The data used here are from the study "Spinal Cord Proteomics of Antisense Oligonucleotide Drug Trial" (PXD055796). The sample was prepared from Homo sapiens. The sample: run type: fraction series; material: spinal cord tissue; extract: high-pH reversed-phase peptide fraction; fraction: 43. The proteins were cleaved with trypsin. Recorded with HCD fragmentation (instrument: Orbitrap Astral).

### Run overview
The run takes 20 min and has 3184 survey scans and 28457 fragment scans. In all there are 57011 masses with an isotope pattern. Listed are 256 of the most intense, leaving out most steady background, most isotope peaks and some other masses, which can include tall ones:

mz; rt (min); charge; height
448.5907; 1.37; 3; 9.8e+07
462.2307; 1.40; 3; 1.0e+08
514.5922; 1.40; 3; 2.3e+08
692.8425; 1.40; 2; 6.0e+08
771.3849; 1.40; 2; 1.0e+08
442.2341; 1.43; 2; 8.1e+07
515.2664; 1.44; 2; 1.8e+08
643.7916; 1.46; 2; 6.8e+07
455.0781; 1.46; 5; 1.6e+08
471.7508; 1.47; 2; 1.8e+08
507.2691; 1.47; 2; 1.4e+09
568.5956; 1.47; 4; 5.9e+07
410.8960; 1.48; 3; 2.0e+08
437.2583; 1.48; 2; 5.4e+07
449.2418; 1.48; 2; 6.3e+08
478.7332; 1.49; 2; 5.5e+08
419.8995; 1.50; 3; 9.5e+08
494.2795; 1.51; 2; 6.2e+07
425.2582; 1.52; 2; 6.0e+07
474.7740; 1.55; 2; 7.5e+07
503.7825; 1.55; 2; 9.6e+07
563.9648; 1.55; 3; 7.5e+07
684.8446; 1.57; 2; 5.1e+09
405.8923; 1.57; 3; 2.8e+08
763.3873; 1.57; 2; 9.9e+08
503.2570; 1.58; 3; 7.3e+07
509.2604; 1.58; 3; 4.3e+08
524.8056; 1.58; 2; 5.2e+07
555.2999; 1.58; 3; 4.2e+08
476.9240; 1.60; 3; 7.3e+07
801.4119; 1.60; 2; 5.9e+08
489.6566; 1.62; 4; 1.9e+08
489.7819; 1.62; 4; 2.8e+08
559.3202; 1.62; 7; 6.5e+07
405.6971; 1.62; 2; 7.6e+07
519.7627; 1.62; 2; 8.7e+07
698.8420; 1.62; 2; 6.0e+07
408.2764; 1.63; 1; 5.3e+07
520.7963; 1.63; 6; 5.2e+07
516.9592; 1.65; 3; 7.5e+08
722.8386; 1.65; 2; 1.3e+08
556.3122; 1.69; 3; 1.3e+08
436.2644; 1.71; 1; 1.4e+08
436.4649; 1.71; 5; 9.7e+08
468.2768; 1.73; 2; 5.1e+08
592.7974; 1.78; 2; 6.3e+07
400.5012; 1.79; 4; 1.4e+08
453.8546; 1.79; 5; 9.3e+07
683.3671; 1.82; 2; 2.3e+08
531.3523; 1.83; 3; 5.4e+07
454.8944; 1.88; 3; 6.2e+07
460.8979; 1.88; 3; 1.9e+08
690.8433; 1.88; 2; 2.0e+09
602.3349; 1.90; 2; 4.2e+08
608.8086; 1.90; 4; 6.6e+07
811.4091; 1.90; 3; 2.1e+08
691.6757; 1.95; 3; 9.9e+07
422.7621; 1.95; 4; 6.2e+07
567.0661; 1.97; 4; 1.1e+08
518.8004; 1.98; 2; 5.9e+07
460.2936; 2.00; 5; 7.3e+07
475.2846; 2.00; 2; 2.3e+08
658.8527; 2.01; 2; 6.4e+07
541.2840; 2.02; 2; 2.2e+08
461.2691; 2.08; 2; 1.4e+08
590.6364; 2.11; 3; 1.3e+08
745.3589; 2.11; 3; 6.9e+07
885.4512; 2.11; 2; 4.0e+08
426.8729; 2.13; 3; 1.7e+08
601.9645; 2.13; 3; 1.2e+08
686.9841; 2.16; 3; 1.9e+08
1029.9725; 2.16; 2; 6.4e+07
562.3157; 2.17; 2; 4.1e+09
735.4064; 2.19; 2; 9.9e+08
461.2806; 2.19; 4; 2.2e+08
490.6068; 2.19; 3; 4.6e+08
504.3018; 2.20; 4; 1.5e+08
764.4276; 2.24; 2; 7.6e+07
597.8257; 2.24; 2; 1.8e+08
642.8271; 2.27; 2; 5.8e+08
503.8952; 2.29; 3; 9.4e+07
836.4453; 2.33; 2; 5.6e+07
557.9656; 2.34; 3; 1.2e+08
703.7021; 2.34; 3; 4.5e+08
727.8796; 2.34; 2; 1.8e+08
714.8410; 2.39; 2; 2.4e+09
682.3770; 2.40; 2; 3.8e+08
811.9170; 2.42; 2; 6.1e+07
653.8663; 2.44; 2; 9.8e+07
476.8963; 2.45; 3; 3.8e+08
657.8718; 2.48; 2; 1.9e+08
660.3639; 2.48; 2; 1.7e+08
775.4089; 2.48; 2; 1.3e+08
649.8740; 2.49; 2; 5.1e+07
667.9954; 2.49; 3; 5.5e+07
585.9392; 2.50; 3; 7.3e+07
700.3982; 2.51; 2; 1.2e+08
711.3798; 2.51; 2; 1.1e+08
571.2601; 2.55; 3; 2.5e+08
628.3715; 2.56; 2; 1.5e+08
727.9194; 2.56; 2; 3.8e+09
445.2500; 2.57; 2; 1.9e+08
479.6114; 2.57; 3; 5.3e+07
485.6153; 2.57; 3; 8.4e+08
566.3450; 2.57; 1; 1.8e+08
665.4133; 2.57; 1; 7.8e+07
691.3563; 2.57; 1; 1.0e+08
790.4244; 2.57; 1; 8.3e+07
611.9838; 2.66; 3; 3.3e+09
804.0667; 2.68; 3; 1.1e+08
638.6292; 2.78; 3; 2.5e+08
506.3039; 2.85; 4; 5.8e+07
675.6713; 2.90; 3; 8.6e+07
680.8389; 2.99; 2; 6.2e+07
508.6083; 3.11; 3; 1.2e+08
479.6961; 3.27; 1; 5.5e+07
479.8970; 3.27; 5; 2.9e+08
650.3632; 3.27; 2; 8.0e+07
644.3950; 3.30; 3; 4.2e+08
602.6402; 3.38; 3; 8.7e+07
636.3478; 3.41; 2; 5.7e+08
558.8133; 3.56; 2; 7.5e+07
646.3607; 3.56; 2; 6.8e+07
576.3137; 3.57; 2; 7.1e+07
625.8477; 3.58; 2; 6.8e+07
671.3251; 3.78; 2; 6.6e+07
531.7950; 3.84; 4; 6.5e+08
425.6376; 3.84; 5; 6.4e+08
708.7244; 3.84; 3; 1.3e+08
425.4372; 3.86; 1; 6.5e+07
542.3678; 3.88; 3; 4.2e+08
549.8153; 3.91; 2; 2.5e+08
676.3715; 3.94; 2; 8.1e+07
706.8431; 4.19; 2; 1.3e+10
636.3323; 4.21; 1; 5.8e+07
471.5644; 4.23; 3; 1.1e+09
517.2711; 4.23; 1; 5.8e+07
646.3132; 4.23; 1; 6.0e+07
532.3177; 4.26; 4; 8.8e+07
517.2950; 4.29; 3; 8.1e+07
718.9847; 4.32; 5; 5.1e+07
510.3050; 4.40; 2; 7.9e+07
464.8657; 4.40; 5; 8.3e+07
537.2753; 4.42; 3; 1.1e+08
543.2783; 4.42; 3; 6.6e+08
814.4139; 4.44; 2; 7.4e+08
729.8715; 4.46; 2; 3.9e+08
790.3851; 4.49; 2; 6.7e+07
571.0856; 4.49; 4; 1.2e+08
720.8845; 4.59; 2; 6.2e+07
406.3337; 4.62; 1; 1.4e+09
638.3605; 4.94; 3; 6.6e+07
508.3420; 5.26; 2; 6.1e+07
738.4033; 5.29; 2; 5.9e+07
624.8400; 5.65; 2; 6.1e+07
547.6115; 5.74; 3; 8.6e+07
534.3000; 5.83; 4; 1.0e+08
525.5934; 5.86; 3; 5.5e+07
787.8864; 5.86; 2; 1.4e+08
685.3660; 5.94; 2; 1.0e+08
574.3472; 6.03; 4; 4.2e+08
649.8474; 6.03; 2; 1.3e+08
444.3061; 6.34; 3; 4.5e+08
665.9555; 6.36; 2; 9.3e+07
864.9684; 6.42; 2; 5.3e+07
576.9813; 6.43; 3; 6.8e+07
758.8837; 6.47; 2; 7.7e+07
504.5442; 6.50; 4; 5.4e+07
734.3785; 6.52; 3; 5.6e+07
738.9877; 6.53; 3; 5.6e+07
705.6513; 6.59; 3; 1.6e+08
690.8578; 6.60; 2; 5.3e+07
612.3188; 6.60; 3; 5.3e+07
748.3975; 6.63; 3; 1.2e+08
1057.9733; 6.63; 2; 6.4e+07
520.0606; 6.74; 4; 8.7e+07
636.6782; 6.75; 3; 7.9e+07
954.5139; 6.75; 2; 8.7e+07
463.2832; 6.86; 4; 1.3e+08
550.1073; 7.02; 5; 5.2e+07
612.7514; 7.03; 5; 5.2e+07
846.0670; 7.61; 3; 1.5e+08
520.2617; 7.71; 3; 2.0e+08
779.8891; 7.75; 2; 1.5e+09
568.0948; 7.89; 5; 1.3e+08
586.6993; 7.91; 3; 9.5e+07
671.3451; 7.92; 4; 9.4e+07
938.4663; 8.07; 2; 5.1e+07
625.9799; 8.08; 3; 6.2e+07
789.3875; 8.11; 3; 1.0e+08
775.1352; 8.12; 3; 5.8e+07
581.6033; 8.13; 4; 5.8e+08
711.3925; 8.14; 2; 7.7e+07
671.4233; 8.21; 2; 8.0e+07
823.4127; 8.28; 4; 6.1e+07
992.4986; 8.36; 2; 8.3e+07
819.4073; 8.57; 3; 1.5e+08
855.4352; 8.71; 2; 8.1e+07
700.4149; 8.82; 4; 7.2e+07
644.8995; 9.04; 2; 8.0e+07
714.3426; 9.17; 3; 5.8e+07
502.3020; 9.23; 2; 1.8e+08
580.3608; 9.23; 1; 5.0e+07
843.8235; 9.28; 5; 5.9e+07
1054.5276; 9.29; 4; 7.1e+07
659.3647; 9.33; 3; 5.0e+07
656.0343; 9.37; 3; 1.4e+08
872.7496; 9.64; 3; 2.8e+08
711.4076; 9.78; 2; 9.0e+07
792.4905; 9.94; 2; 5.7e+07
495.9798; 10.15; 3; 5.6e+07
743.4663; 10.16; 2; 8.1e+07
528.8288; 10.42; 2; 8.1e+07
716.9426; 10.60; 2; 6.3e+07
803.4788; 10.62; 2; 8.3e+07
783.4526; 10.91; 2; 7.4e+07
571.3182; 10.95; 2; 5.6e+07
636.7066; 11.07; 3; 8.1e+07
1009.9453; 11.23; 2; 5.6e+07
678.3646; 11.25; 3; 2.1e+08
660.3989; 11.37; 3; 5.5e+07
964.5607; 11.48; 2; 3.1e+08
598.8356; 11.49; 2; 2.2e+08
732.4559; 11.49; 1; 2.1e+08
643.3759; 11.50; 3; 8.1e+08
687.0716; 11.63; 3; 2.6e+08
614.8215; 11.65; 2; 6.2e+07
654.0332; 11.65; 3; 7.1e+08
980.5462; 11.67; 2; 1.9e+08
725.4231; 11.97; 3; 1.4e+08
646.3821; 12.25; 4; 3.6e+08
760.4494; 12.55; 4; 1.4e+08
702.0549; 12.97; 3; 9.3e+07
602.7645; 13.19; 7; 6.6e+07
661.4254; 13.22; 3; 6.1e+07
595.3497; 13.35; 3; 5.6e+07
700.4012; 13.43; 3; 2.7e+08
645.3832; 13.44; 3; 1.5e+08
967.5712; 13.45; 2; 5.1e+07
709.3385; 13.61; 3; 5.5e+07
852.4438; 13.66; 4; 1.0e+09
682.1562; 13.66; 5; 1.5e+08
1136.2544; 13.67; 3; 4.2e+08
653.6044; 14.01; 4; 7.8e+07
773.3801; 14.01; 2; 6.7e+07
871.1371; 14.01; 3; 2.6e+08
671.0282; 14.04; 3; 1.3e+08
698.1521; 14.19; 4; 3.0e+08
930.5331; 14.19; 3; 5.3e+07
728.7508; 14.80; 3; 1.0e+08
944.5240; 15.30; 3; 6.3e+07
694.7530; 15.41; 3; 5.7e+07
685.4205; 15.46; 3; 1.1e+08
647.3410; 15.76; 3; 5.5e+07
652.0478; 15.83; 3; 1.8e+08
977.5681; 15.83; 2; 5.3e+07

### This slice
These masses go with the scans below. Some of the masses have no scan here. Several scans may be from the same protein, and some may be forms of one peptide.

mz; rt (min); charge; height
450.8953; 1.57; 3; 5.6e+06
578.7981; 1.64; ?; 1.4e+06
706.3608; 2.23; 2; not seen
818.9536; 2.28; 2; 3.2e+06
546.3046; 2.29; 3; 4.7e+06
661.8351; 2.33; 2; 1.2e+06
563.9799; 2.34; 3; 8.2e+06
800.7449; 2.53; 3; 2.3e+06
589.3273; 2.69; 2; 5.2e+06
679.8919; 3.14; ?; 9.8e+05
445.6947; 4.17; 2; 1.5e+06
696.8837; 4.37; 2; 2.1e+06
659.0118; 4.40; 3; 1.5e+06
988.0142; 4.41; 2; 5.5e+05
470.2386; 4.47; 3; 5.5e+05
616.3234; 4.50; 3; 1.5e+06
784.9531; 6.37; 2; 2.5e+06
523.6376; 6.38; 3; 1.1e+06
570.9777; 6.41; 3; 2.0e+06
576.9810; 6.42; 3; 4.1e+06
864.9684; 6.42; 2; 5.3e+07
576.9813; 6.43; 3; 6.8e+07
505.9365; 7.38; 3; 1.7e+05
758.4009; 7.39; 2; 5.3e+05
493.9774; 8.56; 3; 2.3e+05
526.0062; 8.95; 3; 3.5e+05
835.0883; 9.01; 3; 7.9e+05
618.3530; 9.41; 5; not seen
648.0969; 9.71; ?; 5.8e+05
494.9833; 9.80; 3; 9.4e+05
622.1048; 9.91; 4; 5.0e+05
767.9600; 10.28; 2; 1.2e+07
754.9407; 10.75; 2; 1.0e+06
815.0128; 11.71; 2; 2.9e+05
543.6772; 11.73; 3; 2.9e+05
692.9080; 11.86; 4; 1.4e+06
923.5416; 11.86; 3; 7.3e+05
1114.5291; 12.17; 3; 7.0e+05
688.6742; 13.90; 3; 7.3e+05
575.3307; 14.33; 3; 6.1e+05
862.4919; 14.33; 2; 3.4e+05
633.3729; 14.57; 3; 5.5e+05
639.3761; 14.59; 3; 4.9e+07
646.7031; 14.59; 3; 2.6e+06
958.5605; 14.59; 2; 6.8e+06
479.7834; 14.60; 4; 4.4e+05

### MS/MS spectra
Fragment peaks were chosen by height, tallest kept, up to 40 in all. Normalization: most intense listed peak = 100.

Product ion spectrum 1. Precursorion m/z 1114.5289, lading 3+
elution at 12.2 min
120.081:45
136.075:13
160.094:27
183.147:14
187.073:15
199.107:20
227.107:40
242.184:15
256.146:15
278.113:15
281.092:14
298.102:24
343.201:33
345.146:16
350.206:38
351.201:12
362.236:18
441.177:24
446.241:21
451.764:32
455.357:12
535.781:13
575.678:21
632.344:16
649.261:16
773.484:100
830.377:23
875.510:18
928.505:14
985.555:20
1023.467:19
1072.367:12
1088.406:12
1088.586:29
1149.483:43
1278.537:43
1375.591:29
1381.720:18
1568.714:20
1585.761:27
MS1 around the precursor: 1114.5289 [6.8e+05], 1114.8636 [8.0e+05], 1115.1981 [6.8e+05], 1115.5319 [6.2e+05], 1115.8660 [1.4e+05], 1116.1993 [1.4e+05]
Putative peptide: [TMTpro]-LLNQEEGEYYNVPIPEGDEEGNMELR (about even)
Assignments: 136.075 is Y immonium | 441.177 is int YYN | 773.484 is b4 | 830.377 is y7-H2O | 1088.586 is b7 | 1149.483 is y10 | 1278.537 is y11 | 1375.591 is y12 | 1568.714 is y14-NH3

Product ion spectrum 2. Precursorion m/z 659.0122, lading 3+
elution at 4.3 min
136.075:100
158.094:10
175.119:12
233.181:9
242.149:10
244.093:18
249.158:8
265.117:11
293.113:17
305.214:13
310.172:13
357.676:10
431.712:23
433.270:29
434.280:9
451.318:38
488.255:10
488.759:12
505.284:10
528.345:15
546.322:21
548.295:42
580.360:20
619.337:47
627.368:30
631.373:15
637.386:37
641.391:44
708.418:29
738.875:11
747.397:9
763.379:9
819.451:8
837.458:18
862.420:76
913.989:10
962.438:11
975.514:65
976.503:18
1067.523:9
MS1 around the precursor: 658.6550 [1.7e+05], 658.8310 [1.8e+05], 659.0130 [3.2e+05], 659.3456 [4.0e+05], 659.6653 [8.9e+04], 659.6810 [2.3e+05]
Putative peptide: [TMTpro]-QDAQDLYEAGEK[TMTpro] (almost certain)
Assignments: 136.075 is Y immonium | 244.093 is int QD | 265.117 is int YE-CO | 293.113 is int YE | 305.214 is cleaved tag | 433.270 is b1 | 451.318 is y1 | 548.295 is b2 | 580.360 is y2 | 619.337 is b3 | 637.386 is y3 | 708.418 is y4 | 747.397 is b4 | 763.379 is y11-NH3 2+ | 819.451 is y5-H2O | 837.458 is y5 | 862.420 is b5 | 975.514 is b6

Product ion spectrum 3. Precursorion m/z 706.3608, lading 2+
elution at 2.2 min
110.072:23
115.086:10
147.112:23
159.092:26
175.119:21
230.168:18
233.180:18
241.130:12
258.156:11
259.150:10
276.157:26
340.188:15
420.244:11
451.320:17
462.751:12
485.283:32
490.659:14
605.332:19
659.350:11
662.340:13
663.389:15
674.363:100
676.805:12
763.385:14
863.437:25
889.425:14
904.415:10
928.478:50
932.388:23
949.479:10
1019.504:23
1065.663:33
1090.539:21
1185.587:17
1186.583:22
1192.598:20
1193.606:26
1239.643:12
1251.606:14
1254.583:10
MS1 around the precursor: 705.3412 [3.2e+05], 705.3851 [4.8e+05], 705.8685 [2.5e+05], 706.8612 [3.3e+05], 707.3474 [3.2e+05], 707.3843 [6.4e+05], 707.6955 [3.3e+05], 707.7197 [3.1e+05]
Putative peptide: [TMTpro]-DATGVDINM[Oxidation]R (more likely than not)
Assignments: 175.119 is y1 | 258.156 is y2-CH4SO | 420.244 is b1 | 485.283 is y4-CH4SO | 674.363 is precursor-CH4SO 2+ | 763.385 is y6 | 863.437 is b6 | 904.415 is y8-NH3

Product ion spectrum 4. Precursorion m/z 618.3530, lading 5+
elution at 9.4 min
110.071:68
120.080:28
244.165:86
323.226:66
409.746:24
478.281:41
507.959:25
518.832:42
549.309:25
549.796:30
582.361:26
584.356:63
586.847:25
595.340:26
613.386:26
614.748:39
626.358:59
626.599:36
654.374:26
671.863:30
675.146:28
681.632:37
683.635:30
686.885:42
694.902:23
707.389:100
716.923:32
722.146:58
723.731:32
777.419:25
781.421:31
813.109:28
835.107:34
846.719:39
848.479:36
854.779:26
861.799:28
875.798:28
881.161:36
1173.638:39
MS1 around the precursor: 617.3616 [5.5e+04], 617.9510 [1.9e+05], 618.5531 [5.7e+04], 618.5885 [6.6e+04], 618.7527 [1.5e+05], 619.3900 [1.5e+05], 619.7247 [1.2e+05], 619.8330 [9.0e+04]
Putative peptide: no reliable match

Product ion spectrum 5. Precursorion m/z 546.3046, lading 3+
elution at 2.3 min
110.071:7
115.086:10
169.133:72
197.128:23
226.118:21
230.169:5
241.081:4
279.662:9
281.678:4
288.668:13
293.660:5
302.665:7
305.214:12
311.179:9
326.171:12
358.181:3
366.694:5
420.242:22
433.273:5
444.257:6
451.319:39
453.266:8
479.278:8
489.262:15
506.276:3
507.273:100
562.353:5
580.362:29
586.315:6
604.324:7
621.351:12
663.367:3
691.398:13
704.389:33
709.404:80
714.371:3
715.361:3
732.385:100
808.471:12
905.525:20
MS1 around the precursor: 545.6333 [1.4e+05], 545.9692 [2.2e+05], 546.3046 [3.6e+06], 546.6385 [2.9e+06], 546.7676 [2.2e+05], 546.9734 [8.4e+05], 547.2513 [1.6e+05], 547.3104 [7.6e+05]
Putative peptide: [TMTpro]-DSPQPVEEK[TMTpro] (almost certain)
Assignments: 169.133 is int PV-CO | 197.128 is int PV | 226.118 is int PQ | 281.678 is y2-H2O 2+ | 305.214 is cleaved tag | 326.171 is int PVE | 420.242 is b1 | 444.257 is y5-H2O 2+ | 451.319 is y1 | 453.266 is y5 2+ | 479.278 is a2 | 489.262 is b2-H2O | 507.273 is b2 | 562.353 is y2-H2O | 580.362 is y2 | 586.315 is b3-H2O | 604.324 is b3 | 691.398 is y3-H2O | 704.389 is a4 | 709.404 is y3 | 714.371 is b4-H2O | 715.361 is b4-NH3 | 732.385 is b4 | 808.471 is y4 | 905.525 is y5

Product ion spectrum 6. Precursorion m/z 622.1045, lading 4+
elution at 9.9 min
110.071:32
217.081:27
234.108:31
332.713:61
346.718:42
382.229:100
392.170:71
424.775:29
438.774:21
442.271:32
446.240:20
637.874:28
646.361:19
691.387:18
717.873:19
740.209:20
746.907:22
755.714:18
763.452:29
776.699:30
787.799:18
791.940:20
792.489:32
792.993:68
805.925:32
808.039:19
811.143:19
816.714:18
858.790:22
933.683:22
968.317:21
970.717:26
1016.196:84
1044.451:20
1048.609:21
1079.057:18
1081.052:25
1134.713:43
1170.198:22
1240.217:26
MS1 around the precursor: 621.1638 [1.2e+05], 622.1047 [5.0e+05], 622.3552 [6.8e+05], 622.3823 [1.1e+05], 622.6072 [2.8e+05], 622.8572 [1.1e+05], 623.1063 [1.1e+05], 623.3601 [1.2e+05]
Putative peptide: [TMTpro]-HLHAILGPMLLNRPLDGVTN (highly likely)
Assignments: 110.071 is H immonium | 217.081 is y2-NH3 | 234.108 is y2 | 346.718 is b3 2+ | 382.229 is b4 2+ | 438.774 is b5 2+ | 442.271 is b1 | 637.874 is b9 2+ | 763.452 is b4 | 1048.609 is b16 2+

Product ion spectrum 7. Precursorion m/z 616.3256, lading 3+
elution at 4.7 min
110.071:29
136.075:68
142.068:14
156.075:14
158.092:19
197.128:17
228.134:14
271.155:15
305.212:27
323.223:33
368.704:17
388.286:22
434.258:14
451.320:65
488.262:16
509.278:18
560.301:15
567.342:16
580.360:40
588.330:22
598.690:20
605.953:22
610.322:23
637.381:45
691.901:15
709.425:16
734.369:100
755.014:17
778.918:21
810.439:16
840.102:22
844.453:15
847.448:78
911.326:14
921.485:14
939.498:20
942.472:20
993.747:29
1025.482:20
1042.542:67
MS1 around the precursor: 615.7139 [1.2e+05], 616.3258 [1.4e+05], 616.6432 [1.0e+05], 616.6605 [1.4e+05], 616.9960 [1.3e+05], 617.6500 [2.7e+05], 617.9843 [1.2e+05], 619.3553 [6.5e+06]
Compared with scan 2, this peptide measures about 128.06 Da lighter. The peaks in common include scan 2's y1, y2 and y3. Moved by the same mass: that scan's b5 to 734.369 (b4 here), b6 to 847.448 (b5 here).
Putative peptide: [TMTpro]-DAQDLYEAGEK[TMTpro] (almost certain)
Assignments: 136.075 is Y immonium | 305.212 is cleaved tag | 451.320 is y1 | 580.360 is y2 | 610.322 is precursor-H2O 3+ | 637.381 is y3 | 734.369 is b4 | 847.448 is b5

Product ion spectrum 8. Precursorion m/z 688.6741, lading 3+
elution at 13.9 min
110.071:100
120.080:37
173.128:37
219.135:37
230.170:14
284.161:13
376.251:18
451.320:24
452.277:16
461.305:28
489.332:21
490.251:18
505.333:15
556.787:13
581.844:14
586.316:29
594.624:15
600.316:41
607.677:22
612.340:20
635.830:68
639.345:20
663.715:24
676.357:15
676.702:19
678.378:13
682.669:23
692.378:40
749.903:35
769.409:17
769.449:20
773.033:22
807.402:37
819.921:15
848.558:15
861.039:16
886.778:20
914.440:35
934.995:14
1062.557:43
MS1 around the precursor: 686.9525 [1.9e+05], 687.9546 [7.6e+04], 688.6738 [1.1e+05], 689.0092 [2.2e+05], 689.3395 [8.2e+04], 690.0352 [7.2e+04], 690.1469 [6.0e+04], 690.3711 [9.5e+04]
Putative peptide: [TMTpro]-AISEELDHALN[Deamidated]DMTSI (highly likely)
Assignments: 110.071 is H immonium | 219.135 is y2 | 376.251 is b1 | 489.332 is b2 | 600.316 is b8 2+ | 635.830 is b9 2+ | 682.669 is precursor-H2O 3+ | 692.378 is b10 2+ | 749.903 is b11 2+ | 807.402 is b12 2+ | 914.440 is b14-H2O 2+ | 1062.557 is b7

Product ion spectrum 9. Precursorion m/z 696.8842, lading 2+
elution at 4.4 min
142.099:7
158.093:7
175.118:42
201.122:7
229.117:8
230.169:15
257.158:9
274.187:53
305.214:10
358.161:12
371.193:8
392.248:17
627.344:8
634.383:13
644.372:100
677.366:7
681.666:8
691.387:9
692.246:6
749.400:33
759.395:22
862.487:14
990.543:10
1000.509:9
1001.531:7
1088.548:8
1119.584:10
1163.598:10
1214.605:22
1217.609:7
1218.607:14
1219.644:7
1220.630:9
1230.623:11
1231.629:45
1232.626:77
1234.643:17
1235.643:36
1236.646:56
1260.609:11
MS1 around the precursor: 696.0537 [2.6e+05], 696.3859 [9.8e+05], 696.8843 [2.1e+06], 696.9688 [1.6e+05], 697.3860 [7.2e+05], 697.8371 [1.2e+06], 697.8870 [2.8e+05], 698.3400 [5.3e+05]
Putative peptide: [TMTpro]-SIEDIQEVR (almost certain)
Assignments: 158.093 is y1-NH3 | 175.118 is y1 | 201.122 is int DI-CO | 229.117 is int DI | 257.158 is y2-NH3 | 274.187 is y2 | 305.214 is cleaved tag | 358.161 is int IED | 371.193 is y6-H2O 2+ | 392.248 is b1 | 627.344 is y5-NH3 | 634.383 is b3 | 644.372 is y5 | 749.400 is b4 | 759.395 is y6 | 862.487 is b5 | 990.543 is b6 | 1001.531 is y8 | 1119.584 is b7

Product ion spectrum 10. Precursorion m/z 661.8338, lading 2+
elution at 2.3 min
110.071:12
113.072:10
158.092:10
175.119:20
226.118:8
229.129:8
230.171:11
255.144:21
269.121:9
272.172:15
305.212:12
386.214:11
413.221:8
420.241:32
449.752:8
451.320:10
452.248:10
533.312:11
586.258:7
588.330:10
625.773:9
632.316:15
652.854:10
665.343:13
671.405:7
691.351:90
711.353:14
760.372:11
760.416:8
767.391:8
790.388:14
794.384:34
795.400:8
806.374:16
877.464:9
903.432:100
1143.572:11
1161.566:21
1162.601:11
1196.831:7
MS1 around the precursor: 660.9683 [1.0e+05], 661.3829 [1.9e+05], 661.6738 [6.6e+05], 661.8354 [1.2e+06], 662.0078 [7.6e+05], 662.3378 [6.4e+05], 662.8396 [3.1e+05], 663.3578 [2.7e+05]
Putative peptide: [TMTpro]-DPN[Deamidated]GTFNPR (almost certain)
Assignments: 158.092 is y1-NH3 | 175.119 is y1 | 255.144 is y2-NH3 | 272.172 is y2 | 305.212 is cleaved tag | 386.214 is y3 | 420.241 is b1 | 632.316 is b3 | 691.351 is y6 | 790.388 is b5 | 806.374 is y7 | 903.432 is y8

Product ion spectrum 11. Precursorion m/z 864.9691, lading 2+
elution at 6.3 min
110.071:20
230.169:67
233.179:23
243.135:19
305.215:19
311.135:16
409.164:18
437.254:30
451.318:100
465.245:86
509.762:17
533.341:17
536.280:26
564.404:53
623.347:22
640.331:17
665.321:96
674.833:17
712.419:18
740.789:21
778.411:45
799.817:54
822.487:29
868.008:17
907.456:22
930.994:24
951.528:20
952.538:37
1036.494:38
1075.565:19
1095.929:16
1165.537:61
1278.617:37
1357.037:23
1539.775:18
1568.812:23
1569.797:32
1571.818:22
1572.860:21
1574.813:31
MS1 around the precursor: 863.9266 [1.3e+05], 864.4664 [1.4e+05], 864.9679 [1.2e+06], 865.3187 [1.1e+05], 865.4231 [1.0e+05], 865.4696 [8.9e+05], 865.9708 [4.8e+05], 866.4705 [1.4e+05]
Putative peptide: [TMTpro]-C[Carbamidomethyl]AELEEELK[TMTpro] (almost certain)
Assignments: 243.135 is int EL | 305.215 is cleaved tag | 437.254 is a1 | 451.318 is y1 | 465.245 is b1 | 536.280 is b2 | 564.404 is y2 | 665.321 is b3 | 778.411 is b4 | 822.487 is y4 | 907.456 is b5 | 951.528 is y5 | 1036.494 is b6 | 1165.537 is b7 | 1278.617 is b8

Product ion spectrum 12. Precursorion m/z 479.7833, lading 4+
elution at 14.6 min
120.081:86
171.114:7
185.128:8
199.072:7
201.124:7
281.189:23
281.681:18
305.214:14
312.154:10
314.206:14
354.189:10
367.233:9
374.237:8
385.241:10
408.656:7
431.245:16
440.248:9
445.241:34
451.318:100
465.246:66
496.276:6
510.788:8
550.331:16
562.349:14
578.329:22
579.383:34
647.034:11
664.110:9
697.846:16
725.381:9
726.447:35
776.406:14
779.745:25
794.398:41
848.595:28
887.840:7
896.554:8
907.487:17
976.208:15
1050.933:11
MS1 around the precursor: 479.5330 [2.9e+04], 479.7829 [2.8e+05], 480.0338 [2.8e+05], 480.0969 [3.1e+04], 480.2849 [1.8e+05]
Putative peptide: [TMTpro]-C[Carbamidomethyl]IESLIAVFQK[TMTpro] (almost certain)
Assignments: 120.081 is F immonium | 171.114 is int AV | 185.128 is int IA | 201.124 is int SL | 281.681 is y2-NH3 2+ | 305.214 is cleaved tag | 314.206 is int SLI | 451.318 is y1 | 465.246 is b1 | 550.331 is a2 | 562.349 is y2-NH3 | 578.329 is b2 | 579.383 is y2 | 726.447 is y3 | 794.398 is b4 | 896.554 is y5 | 907.487 is b5

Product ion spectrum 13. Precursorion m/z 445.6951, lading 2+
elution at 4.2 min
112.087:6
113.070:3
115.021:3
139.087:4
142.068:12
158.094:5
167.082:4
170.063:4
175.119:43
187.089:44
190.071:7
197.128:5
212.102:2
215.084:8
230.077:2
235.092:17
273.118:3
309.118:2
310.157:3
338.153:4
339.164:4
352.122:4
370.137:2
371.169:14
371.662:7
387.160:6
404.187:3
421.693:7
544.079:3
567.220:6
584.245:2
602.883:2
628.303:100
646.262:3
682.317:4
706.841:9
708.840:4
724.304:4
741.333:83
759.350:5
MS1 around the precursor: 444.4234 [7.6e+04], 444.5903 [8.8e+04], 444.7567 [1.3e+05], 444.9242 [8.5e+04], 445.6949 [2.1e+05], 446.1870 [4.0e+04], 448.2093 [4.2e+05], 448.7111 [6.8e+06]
Putative peptide: unassigned

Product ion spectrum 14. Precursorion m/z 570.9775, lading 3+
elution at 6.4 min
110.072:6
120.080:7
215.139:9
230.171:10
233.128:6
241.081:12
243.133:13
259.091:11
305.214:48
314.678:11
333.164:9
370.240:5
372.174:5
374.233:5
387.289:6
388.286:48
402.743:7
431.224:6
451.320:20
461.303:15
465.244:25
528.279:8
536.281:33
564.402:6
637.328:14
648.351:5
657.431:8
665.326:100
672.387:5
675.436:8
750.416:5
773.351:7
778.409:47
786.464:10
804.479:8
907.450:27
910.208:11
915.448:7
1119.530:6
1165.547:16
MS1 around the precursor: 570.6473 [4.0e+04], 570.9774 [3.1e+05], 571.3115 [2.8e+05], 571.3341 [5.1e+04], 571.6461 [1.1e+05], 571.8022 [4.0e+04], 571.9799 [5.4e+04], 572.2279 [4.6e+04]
Relative to scan 11, the neutral mass is about 18.01 Da lighter. Shared peaks include scan 11's b1, b2, b3, b4, b5, y1 and y2. Moved by the same mass: scan 11's y4 to 804.479.
Putative peptide: [TMTpro]-C[Carbamidomethyl]AELEEE[Dehydrated]LK[TMTpro] (more likely than not); [TMTpro]-C[Carbamidomethyl]AELEE[Dehydrated]ELK[TMTpro] (less likely)
Assignments (top candidate): 215.139 is int EL-CO | 241.081 is int EE[Dehydrated] | 243.133 is int EL | 259.091 is int EE | 305.214 is cleaved tag | 372.174 is int ELE | 402.743 is y4 2+ | 451.320 is y1 | 465.244 is b1 | 536.281 is b2 | 564.402 is y2 | 637.328 is a3 | 657.431 is y3-H2O | 665.326 is b3 | 675.436 is y3 | 750.416 is a4 | 778.409 is b4 | 786.464 is y4-H2O | 804.479 is y4 | 907.450 is b5

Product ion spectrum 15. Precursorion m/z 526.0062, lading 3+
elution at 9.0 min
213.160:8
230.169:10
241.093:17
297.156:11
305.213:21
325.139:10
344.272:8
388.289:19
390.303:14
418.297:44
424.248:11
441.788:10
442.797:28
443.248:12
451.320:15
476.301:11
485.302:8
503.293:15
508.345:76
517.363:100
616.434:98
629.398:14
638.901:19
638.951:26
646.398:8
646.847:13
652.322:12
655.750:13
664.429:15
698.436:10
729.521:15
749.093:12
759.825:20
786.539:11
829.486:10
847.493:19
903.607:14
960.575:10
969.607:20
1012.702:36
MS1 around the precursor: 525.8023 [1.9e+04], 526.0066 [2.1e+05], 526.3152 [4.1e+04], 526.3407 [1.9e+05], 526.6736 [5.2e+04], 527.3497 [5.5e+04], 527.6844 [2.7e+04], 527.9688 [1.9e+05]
Putative peptide: [TMTpro]-LVVLGS[Dehydrated]GGVGK[TMTpro] (highly likely)
Assignments: 213.160 is int VL | 241.093 is int GS[Dehydrated]GG | 297.156 is int LGS[Dehydrated]G | 305.213 is cleaved tag | 390.303 is a1 | 418.297 is b1 | 424.248 is y7 2+ | 451.320 is y1 | 508.345 is y2 | 517.363 is b2 | 616.434 is b3 | 664.429 is y4 | 729.521 is b4 | 786.539 is b5 | 829.486 is y7-H2O | 847.493 is y7 | 960.575 is y8 | 969.607 is b8

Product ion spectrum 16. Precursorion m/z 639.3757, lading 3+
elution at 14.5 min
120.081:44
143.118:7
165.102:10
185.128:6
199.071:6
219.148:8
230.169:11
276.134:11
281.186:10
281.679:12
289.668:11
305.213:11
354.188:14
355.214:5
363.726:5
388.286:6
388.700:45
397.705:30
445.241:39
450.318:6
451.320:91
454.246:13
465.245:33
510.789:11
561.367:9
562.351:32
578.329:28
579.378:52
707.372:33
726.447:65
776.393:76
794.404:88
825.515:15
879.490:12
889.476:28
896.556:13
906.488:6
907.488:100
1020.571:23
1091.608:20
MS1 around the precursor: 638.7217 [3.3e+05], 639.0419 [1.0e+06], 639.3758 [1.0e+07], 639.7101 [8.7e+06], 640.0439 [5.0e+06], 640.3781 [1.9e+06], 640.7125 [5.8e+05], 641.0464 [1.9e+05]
Same neutral mass as scan 12, in a different charge state and at about the same time. The peaks in common include scan 12's b1, b2, b4, b5, y1, y2, y3 and y5.
Putative peptide: [TMTpro]-C[Carbamidomethyl]IESLIAVFQK[TMTpro] (almost certain)
Assignments: 120.081 is F immonium | 185.128 is int IA | 276.134 is int FQ | 281.679 is y2-NH3 2+ | 305.213 is cleaved tag | 355.214 is y3-NH3 2+ | 363.726 is y3 2+ | 451.320 is y1 | 465.245 is b1 | 561.367 is y2-H2O | 562.351 is y2-NH3 | 578.329 is b2 | 579.378 is y2 | 707.372 is b3 | 726.447 is y3 | 776.393 is b4-H2O | 794.404 is b4 | 825.515 is y4 | 879.490 is a5 | 889.476 is b5-H2O | 896.556 is y5 | 907.488 is b5 | 1020.571 is b6 | 1091.608 is b7

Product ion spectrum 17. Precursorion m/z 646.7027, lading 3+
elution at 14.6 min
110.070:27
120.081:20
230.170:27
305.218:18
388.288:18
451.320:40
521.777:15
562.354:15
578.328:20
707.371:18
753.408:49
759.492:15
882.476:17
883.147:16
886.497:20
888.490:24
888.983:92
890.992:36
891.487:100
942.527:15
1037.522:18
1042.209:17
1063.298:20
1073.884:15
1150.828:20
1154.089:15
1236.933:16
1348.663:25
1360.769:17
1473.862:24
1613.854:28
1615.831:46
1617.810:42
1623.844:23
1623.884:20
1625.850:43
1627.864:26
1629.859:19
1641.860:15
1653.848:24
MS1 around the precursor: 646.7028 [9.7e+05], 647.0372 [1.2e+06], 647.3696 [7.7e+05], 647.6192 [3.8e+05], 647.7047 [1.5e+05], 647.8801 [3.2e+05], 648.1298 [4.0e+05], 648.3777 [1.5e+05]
Putative peptide: [TMTpro]-C[Carbamidomethyl]ISC[Carbamidomethyl]K[TMTpro]TEK[TMTpro] (less likely); [TMTpro]-C[Carbamidomethyl]IESLIAVFQK[TMTpro] with a sodium ion in place of a proton (+21.982 Da) (unlocalised) (less likely)
Assignments (top candidate): 451.320 is y1 | 562.354 is y2-H2O | 578.328 is b2 | 1360.769 is y6 | 1473.862 is y7

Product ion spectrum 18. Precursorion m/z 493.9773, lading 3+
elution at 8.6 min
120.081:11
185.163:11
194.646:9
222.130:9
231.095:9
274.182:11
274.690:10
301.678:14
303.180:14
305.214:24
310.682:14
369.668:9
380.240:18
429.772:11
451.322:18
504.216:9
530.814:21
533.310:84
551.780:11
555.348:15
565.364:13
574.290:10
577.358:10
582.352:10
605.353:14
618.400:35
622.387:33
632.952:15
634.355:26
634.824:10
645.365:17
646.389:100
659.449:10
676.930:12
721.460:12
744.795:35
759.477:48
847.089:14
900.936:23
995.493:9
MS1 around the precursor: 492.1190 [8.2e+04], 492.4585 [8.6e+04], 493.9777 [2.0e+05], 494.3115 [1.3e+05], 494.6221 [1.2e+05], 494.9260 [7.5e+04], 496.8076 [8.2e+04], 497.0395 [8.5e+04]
Putative peptide: [TMTpro]-PMILVGNK[TMTpro] (almost certain)
Assignments: 303.180 is y3-NH3 2+ | 305.214 is cleaved tag | 451.322 is y1 | 533.310 is b2 | 565.364 is y2 | 605.353 is y3-NH3 | 618.400 is a3 | 622.387 is y3 | 646.389 is b3 | 721.460 is y4 | 759.477 is b4

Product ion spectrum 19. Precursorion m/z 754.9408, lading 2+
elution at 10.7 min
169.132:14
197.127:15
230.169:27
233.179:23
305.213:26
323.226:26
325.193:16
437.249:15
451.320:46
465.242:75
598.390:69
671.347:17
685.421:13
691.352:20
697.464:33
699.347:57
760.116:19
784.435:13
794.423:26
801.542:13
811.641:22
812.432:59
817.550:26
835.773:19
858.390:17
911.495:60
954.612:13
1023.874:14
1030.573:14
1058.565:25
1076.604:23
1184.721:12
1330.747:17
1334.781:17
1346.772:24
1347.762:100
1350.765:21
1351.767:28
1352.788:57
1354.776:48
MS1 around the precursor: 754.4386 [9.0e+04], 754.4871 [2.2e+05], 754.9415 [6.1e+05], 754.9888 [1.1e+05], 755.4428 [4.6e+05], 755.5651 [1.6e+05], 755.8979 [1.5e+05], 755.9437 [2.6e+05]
Putative peptide: [TMTpro]-C[Carbamidomethyl]FSIVFK[TMTpro] (almost certain)
Assignments: 305.213 is cleaved tag | 437.249 is a1 | 451.320 is y1 | 465.242 is b1 | 598.390 is y2 | 671.347 is a3 | 697.464 is y3 | 699.347 is b3 | 784.435 is a4 | 794.423 is b4-H2O | 812.432 is b4 | 911.495 is b5 | 1030.573 is a6 | 1058.565 is b6

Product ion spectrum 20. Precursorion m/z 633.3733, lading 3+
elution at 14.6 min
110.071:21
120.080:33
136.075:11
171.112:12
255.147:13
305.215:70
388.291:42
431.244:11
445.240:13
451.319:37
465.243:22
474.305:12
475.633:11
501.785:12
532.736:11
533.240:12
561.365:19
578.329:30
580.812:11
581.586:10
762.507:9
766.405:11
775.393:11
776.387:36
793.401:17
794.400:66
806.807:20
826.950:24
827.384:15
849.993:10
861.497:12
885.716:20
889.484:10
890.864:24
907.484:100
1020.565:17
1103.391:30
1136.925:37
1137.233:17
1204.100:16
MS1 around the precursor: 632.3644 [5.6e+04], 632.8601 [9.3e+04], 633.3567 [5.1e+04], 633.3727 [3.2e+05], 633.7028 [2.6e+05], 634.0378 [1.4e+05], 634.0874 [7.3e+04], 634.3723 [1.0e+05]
Putative peptide: no confident match

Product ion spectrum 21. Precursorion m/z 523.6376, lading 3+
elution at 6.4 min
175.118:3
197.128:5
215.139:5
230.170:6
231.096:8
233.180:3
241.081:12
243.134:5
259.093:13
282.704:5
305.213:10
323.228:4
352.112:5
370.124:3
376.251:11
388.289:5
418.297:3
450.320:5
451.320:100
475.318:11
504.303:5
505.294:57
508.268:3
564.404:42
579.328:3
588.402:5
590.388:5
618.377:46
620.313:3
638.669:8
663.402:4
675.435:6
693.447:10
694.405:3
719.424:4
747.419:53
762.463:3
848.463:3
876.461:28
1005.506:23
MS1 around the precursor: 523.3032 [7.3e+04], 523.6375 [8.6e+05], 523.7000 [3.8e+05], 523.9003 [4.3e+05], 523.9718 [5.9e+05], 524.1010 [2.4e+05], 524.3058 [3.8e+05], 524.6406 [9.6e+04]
Relative to scan 11, this peptide measures about 160.03 Da lighter. The peaks in common include scan 11's y1 and y2. Moved by the same mass: that scan's b2 to 376.251 (b1 here), b3 to 505.294 (b2 here), b4 to 618.377 (b3 here), b5 to 747.419 (b4 here), b6 to 876.461 (b5 here).
Putative peptide: [TMTpro]-AELEEELK[TMTpro] (almost certain)
Assignments: 215.139 is int EL-CO | 231.096 is int EE-CO | 241.081 is int EE-H2O | 243.134 is int EL | 259.093 is int EE | 282.704 is y2 2+ | 305.213 is cleaved tag | 376.251 is b1 | 451.320 is y1 | 505.294 is b2 | 564.404 is y2 | 590.388 is a3 | 618.377 is b3 | 675.435 is y3-H2O | 693.447 is y3 | 719.424 is a4 | 747.419 is b4 | 848.463 is a5 | 876.461 is b5 | 1005.506 is b6

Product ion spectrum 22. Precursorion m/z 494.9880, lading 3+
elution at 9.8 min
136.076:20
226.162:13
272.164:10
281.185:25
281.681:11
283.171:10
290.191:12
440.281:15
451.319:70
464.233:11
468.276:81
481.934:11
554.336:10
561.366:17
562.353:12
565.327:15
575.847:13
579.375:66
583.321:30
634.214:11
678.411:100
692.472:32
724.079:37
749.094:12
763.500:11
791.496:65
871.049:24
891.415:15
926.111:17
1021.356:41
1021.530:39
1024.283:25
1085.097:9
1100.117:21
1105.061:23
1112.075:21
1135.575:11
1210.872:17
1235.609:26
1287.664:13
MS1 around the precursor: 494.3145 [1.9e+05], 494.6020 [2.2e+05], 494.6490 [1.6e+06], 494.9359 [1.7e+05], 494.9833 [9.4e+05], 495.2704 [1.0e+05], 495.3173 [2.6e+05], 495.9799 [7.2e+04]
Putative peptide: [TMTpro]-YPLLLQK[TMTpro] (almost certain)
Assignments: 136.076 is Y immonium | 226.162 is y1 2+ | 281.681 is y2-NH3 2+ | 290.191 is y2 2+ | 440.281 is a1 | 451.319 is y1 | 468.276 is b1 | 561.366 is y2-H2O | 562.353 is y2-NH3 | 565.327 is b2 | 579.375 is y2 | 678.411 is b3 | 763.500 is a4 | 791.496 is b4

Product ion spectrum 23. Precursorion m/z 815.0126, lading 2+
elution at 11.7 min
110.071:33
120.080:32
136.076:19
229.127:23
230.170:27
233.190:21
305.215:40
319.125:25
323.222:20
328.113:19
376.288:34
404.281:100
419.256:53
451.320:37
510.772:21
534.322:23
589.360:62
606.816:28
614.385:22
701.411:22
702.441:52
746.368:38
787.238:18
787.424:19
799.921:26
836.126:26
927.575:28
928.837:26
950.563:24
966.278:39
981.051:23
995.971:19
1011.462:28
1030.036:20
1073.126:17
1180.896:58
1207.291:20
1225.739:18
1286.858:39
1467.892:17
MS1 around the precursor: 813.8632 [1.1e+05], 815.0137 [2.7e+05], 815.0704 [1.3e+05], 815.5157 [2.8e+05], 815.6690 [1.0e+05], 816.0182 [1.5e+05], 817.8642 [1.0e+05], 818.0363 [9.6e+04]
Putative peptide: [TMTpro]-VANIILSYK[TMTpro] (almost certain)
Assignments: 136.076 is Y immonium | 305.215 is cleaved tag | 376.288 is a1 | 404.281 is b1 | 451.320 is y1 | 589.360 is b3 | 614.385 is y2 | 701.411 is y3 | 702.441 is b4 | 927.575 is y5 | 1225.739 is y8

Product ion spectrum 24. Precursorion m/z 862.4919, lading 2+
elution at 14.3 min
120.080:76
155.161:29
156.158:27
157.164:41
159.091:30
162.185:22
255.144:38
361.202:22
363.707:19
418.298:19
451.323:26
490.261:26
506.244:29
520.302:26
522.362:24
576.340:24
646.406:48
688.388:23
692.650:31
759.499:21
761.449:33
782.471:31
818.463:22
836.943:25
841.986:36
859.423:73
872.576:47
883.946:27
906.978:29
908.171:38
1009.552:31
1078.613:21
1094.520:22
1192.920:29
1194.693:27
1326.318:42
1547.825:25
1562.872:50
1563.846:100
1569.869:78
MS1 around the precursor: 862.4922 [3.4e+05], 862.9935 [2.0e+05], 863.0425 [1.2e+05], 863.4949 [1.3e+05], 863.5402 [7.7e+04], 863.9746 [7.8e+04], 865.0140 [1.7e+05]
Putative peptide: [TMTpro]-SQGLAGLFAGVFPR (highly likely)
Assignments: 120.080 is F immonium | 255.144 is y2-NH3 | 520.302 is b2 | 761.449 is b5 | 818.463 is b6 | 1078.613 is b8

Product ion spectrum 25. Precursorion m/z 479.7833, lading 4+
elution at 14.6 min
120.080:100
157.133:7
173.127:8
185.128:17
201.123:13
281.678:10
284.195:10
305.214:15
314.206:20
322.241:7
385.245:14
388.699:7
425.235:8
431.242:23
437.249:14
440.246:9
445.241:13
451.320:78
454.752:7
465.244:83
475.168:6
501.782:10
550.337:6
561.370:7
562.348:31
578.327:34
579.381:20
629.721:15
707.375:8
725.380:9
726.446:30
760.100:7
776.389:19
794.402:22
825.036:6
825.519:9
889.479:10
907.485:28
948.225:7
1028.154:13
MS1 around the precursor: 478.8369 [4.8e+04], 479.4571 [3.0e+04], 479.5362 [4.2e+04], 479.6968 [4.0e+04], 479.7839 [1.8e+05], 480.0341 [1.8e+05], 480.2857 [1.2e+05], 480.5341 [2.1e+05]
Same precursor as scan 12 and at about the same time. Shared peaks include scan 12's b1, b2, b4, b5, y1, y2 and y3.
Putative peptide: [TMTpro]-C[Carbamidomethyl]IESLIAVFQK[TMTpro] (almost certain)
Assignments: 120.080 is F immonium | 157.133 is int IA-CO | 173.127 is int SL-CO | 185.128 is int IA | 201.123 is int SL | 281.678 is y2-NH3 2+ | 284.195 is int IAV | 305.214 is cleaved tag | 314.206 is int SLI | 385.245 is int SLIA | 437.249 is a1 | 451.320 is y1 | 465.244 is b1 | 550.337 is a2 | 561.370 is y2-H2O | 562.348 is y2-NH3 | 578.327 is b2 | 579.381 is y2 | 707.375 is b3 | 726.446 is y3 | 776.389 is b4-H2O | 794.402 is b4 | 825.519 is y4 | 889.479 is b5-H2O | 907.485 is b5

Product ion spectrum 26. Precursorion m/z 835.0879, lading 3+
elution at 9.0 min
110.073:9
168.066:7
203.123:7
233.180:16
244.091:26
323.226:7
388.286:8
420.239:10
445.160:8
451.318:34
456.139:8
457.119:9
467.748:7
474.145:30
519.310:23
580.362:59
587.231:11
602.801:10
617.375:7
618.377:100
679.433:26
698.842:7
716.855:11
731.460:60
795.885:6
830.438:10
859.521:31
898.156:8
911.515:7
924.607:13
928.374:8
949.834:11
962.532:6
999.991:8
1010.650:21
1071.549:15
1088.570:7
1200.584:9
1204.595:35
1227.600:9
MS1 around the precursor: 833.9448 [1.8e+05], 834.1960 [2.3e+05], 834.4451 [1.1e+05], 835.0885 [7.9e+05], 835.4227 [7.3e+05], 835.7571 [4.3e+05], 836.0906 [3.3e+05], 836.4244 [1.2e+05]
Putative peptide: [TMTpro]-DVVIQDDDVEC[Carbamidomethyl]TMVEK[TMTpro] (almost certain)
Assignments: 244.091 is int QD | 420.239 is b1 | 451.318 is y1 | 474.145 is int QDDD | 519.310 is b2 | 580.362 is y2 | 618.377 is b3 | 679.433 is y3 | 698.842 is y9-H2O 2+ | 731.460 is b4 | 859.521 is b5 | 911.515 is y5 | 1071.549 is y6 | 1200.584 is y7 | 1204.595 is b8

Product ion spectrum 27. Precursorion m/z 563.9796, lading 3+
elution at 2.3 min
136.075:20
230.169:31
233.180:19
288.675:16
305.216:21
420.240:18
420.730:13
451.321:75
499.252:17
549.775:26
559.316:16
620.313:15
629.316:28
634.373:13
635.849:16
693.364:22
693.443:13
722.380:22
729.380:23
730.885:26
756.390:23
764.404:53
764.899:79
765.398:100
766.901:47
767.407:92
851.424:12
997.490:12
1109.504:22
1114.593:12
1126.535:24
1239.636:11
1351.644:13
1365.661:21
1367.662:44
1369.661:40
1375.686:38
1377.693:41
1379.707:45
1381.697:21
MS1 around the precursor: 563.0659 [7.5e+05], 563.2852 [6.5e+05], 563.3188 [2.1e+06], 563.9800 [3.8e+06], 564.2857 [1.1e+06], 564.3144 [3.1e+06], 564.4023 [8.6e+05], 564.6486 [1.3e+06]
Putative peptide: [TMTpro]-DRYEEEIK[TMTpro] (almost certain)
Assignments: 136.075 is Y immonium | 288.675 is b2 2+ | 305.216 is cleaved tag | 420.240 is b1 | 451.321 is y1 | 499.252 is b5 2+ | 559.316 is b2-NH3 | 620.313 is b7 2+ | 635.849 is y7 2+ | 693.443 is y3 | 722.380 is b3-NH3 | 851.424 is b4-NH3 | 997.490 is b5 | 1109.504 is b6-NH3 | 1114.593 is y6 | 1126.535 is b6 | 1239.636 is b7

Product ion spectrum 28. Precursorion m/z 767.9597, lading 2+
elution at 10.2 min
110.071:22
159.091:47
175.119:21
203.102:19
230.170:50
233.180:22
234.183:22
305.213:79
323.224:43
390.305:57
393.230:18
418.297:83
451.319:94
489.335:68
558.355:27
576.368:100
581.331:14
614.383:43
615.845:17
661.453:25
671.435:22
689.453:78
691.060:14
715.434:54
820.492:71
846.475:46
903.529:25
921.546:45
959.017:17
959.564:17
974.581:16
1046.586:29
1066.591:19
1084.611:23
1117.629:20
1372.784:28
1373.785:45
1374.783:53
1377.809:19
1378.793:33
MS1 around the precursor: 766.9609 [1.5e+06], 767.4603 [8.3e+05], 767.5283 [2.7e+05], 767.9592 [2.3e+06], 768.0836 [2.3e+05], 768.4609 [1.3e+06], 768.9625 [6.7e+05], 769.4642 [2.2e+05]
Putative peptide: unidentified

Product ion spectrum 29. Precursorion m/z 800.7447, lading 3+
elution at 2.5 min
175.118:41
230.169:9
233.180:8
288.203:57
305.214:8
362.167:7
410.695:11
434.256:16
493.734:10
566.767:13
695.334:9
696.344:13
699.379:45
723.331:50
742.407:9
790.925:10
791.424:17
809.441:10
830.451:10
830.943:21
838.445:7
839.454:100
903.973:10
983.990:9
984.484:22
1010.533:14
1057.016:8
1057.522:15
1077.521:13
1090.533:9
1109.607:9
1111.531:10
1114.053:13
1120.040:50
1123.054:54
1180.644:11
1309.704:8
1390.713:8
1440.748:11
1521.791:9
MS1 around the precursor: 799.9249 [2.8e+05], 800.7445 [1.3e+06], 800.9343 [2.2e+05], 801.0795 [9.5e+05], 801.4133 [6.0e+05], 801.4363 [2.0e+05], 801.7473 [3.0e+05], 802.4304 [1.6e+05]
Putative peptide: [TMTpro]-EC[Carbamidomethyl]EPPSAGAAVTARPGQEIR (highly likely)
Assignments: 175.118 is y1 | 288.203 is y2 | 305.214 is cleaved tag | 434.256 is b1 | 695.334 is a3 | 699.379 is y6 | 723.331 is b3 | 742.407 is y15 2+ | 790.925 is y16 2+ | 791.424 is y16 2+ 13C | 830.451 is y17-H2O 2+ | 830.943 is y17-NH3 2+ | 838.445 is y7-NH3 | 839.454 is y17 2+ | 903.973 is y18 2+ | 983.990 is y19 2+ | 984.484 is y19 2+ 13C | 1010.533 is y9-NH3 | 1057.016 is b18 2+ | 1057.522 is b18 2+ 13C | 1109.607 is y10-NH3 | 1180.644 is y11-NH3

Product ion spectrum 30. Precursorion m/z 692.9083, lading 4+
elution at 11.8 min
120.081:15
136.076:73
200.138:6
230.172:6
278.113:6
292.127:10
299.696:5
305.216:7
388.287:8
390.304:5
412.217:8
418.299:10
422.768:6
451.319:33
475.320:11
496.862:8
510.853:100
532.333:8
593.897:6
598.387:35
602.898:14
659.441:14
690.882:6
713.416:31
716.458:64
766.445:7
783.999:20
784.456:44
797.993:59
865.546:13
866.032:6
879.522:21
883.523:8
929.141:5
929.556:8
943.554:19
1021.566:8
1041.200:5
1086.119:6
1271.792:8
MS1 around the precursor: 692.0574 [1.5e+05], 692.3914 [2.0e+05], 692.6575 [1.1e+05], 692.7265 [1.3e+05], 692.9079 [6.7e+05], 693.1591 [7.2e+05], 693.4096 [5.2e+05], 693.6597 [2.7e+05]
Putative peptide: [TMTpro]-LGIK[TMTpro]PSINYYQVADFK[TMTpro] (almost certain)
Assignments: 120.081 is F immonium | 136.076 is Y immonium | 278.113 is int NY | 292.127 is int YQ | 299.696 is y2 2+ | 305.216 is cleaved tag | 390.304 is a1 | 412.217 is int PSIN | 418.299 is b1 | 451.319 is y1 | 475.320 is b2 | 510.853 is b4 2+ | 593.897 is b6-H2O 2+ | 598.387 is y2 | 602.898 is b6 2+ | 659.441 is b7 2+ | 713.416 is y3 | 716.458 is b8 2+ | 766.445 is y4-H2O | 784.456 is y4 | 797.993 is b9 2+ | 879.522 is b10 2+ | 883.523 is y5 | 943.554 is b11 2+ | 1086.119 is b14 2+

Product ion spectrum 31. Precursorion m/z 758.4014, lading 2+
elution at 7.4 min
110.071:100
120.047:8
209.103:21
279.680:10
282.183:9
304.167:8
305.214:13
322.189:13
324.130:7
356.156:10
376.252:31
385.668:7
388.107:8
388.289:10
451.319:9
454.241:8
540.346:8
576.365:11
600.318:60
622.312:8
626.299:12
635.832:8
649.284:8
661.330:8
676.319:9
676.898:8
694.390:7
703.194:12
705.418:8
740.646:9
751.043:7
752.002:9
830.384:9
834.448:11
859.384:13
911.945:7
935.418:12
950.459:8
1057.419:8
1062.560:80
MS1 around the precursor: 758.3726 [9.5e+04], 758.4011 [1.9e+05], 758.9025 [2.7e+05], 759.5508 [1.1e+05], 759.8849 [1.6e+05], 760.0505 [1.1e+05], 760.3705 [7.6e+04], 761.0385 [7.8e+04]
Compared with scan 8, this peptide measures about 548.21 Da lighter. The peaks in common include that scan's b1, b7, b8 2+ and b9 2+.
Putative peptide: [TMTpro]-AISEELDHALN (almost certain)
Assignments: 110.071 is H immonium | 209.103 is int HA | 305.214 is cleaved tag | 322.189 is int HAL | 324.130 is int DHA | 376.252 is b1 | 454.241 is y4 | 576.365 is b3 | 600.318 is b8 2+ | 635.832 is b9 2+ | 705.418 is b4 | 834.448 is b5 | 1062.560 is b7

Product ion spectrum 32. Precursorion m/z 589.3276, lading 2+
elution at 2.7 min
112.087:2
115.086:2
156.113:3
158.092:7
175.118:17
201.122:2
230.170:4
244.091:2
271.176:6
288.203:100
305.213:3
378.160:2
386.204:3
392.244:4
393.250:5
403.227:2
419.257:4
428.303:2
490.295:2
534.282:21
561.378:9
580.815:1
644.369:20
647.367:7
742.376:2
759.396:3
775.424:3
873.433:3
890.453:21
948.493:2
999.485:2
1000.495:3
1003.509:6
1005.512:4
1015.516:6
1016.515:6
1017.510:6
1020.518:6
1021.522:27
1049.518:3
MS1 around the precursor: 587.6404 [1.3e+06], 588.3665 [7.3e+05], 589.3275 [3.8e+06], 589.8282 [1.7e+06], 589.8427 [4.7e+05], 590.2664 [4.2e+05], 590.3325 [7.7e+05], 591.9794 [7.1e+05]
Putative peptide: [TMTpro]-NDLQDLR (almost certain)
Assignments: 112.087 is R-NH3 immonium | 158.092 is y1-NH3 | 175.118 is y1 | 244.091 is int QD | 271.176 is y2-NH3 | 288.203 is y2 | 305.213 is cleaved tag | 386.204 is y3-NH3 | 403.227 is y3 | 419.257 is b1 | 534.282 is b2 | 580.815 is precursor-NH3 2+ | 644.369 is y5 | 647.367 is b3 | 742.376 is y6-NH3 | 759.396 is y6 | 775.424 is b4 | 873.433 is b5-NH3 | 890.453 is b5

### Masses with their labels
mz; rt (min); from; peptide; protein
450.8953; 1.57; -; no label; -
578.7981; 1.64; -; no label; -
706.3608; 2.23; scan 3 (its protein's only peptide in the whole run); [TMTpro]-DATGVDINM[Oxidation]R (uncertain); ADCY2, if the peptide is right (rests on one peptide)
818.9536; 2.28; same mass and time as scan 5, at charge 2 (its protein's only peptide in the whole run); [TMTpro]-DSPQPVEEK[TMTpro]; UQCC1 (rests on one peptide)
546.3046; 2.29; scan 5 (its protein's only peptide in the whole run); [TMTpro]-DSPQPVEEK[TMTpro]; UQCC1 (rests on one peptide)
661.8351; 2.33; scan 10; [TMTpro]-DPN[Deamidated]GTFNPR; PLCD1
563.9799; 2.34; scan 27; [TMTpro]-DRYEEEIK[TMTpro]; TPM1
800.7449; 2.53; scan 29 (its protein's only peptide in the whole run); [TMTpro]-EC[Carbamidomethyl]EPPSAGAAVTARPGQEIR; LNPK (rests on one peptide)
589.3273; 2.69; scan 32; [TMTpro]-NDLQDLR; RAP1A (or a close relative)
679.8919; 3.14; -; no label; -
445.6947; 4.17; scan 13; no label; -
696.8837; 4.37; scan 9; [TMTpro]-SIEDIQEVR; PLCD1
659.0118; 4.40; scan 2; [TMTpro]-QDAQDLYEAGEK[TMTpro]; ANXA4
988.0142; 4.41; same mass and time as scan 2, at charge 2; [TMTpro]-QDAQDLYEAGEK[TMTpro]; ANXA4
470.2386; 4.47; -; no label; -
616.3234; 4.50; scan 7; [TMTpro]-DAQDLYEAGEK[TMTpro]; ANXA4
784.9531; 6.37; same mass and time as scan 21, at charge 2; [TMTpro]-AELEEELK[TMTpro]; TPM1 (or a close relative)
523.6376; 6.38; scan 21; [TMTpro]-AELEEELK[TMTpro]; TPM1 (or a close relative)
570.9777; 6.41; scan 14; [TMTpro]-C[Carbamidomethyl]AELEEE[Dehydrated]LK[TMTpro] (site uncertain); TPM1
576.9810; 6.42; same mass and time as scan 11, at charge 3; [TMTpro]-C[Carbamidomethyl]AELEEELK[TMTpro]; TPM1
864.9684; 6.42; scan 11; [TMTpro]-C[Carbamidomethyl]AELEEELK[TMTpro]; TPM1
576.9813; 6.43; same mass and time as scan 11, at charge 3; [TMTpro]-C[Carbamidomethyl]AELEEELK[TMTpro]; TPM1
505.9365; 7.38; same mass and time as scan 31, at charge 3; [TMTpro]-AISEELDHALN; TPM1 (or a close relative)
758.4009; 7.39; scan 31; [TMTpro]-AISEELDHALN; TPM1 (or a close relative)
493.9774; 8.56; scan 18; [TMTpro]-PMILVGNK[TMTpro]; RAP1A (or a close relative)
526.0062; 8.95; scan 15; [TMTpro]-LVVLGS[Dehydrated]GGVGK[TMTpro]; RAP1A (or a close relative)
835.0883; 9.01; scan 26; [TMTpro]-DVVIQDDDVEC[Carbamidomethyl]TMVEK[TMTpro]; PRKCA (or a close relative)
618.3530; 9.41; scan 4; no label; -
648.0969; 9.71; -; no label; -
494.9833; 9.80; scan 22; [TMTpro]-YPLLLQK[TMTpro]; ARHGEF37
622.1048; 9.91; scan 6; [TMTpro]-HLHAILGPMLLNRPLDGVTN; PLCD1
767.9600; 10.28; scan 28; no label; -
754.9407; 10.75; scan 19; [TMTpro]-C[Carbamidomethyl]FSIVFK[TMTpro]; PLCD1
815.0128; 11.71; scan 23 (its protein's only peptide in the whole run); [TMTpro]-VANIILSYK[TMTpro]; SPG11 (rests on one peptide)
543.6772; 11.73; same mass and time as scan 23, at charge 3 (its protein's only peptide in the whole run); [TMTpro]-VANIILSYK[TMTpro]; SPG11 (rests on one peptide)
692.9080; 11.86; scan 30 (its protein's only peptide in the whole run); [TMTpro]-LGIK[TMTpro]PSINYYQVADFK[TMTpro]; RNASET2 (rests on one peptide)
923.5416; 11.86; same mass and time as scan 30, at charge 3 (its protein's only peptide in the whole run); [TMTpro]-LGIK[TMTpro]PSINYYQVADFK[TMTpro]; RNASET2 (rests on one peptide)
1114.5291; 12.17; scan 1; [TMTpro]-LLNQEEGEYYNVPIPEGDEEGNMELR (uncertain); PRKCA, if the peptide is right
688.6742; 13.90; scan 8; [TMTpro]-AISEELDHALN[Deamidated]DMTSI; TPM1 (or a close relative)
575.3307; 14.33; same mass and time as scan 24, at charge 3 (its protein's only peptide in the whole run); [TMTpro]-SQGLAGLFAGVFPR; SLC25A26 (rests on one peptide)
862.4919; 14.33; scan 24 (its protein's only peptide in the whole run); [TMTpro]-SQGLAGLFAGVFPR; SLC25A26 (rests on one peptide)
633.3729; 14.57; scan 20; no label; -
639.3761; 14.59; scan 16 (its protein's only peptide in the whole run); [TMTpro]-C[Carbamidomethyl]IESLIAVFQK[TMTpro]; S100A11 (rests on one peptide)
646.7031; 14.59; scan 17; [TMTpro]-C[Carbamidomethyl]ISC[Carbamidomethyl]K[TMTpro]TEK[TMTpro] (only a guess); -
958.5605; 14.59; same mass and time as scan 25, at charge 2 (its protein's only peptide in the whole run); [TMTpro]-C[Carbamidomethyl]IESLIAVFQK[TMTpro]; S100A11 (rests on one peptide)
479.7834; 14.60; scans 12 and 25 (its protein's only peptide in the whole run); [TMTpro]-C[Carbamidomethyl]IESLIAVFQK[TMTpro]; S100A11 (rests on one peptide)

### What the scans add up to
- Scans 2 and 7: 2 peptides of Annexin A4 (ANXA4, P09525). These scans cover residues 173-184 of its 319 residues.
- Scans 6, 9, 10 and 19: 4 peptides of 1-phosphatidylinositol 4,5-bisphosphate phosphodiesterase delta-1 (PLCD1, P51178). These scans cover residues 68-76, 96-102, 404-423 and 610-618 of its 756 residues.
- Scans 8, 11, 14, 21, 27 and 31: 5 peptides of Tropomyosin alpha-1 chain (TPM1, P09493). These scans cover residues 190-198, 219-226 and 269-284 of its 284 residues. 3 of the peptides could also come from a close relative.
- Scans 15, 18 and 32: 3 peptides of Ras-related protein Rap-1A (RAP1A, P62834). These scans cover residues 6-16, 91-97 and 110-117 of its 184 residues. Each could also come from a close relative.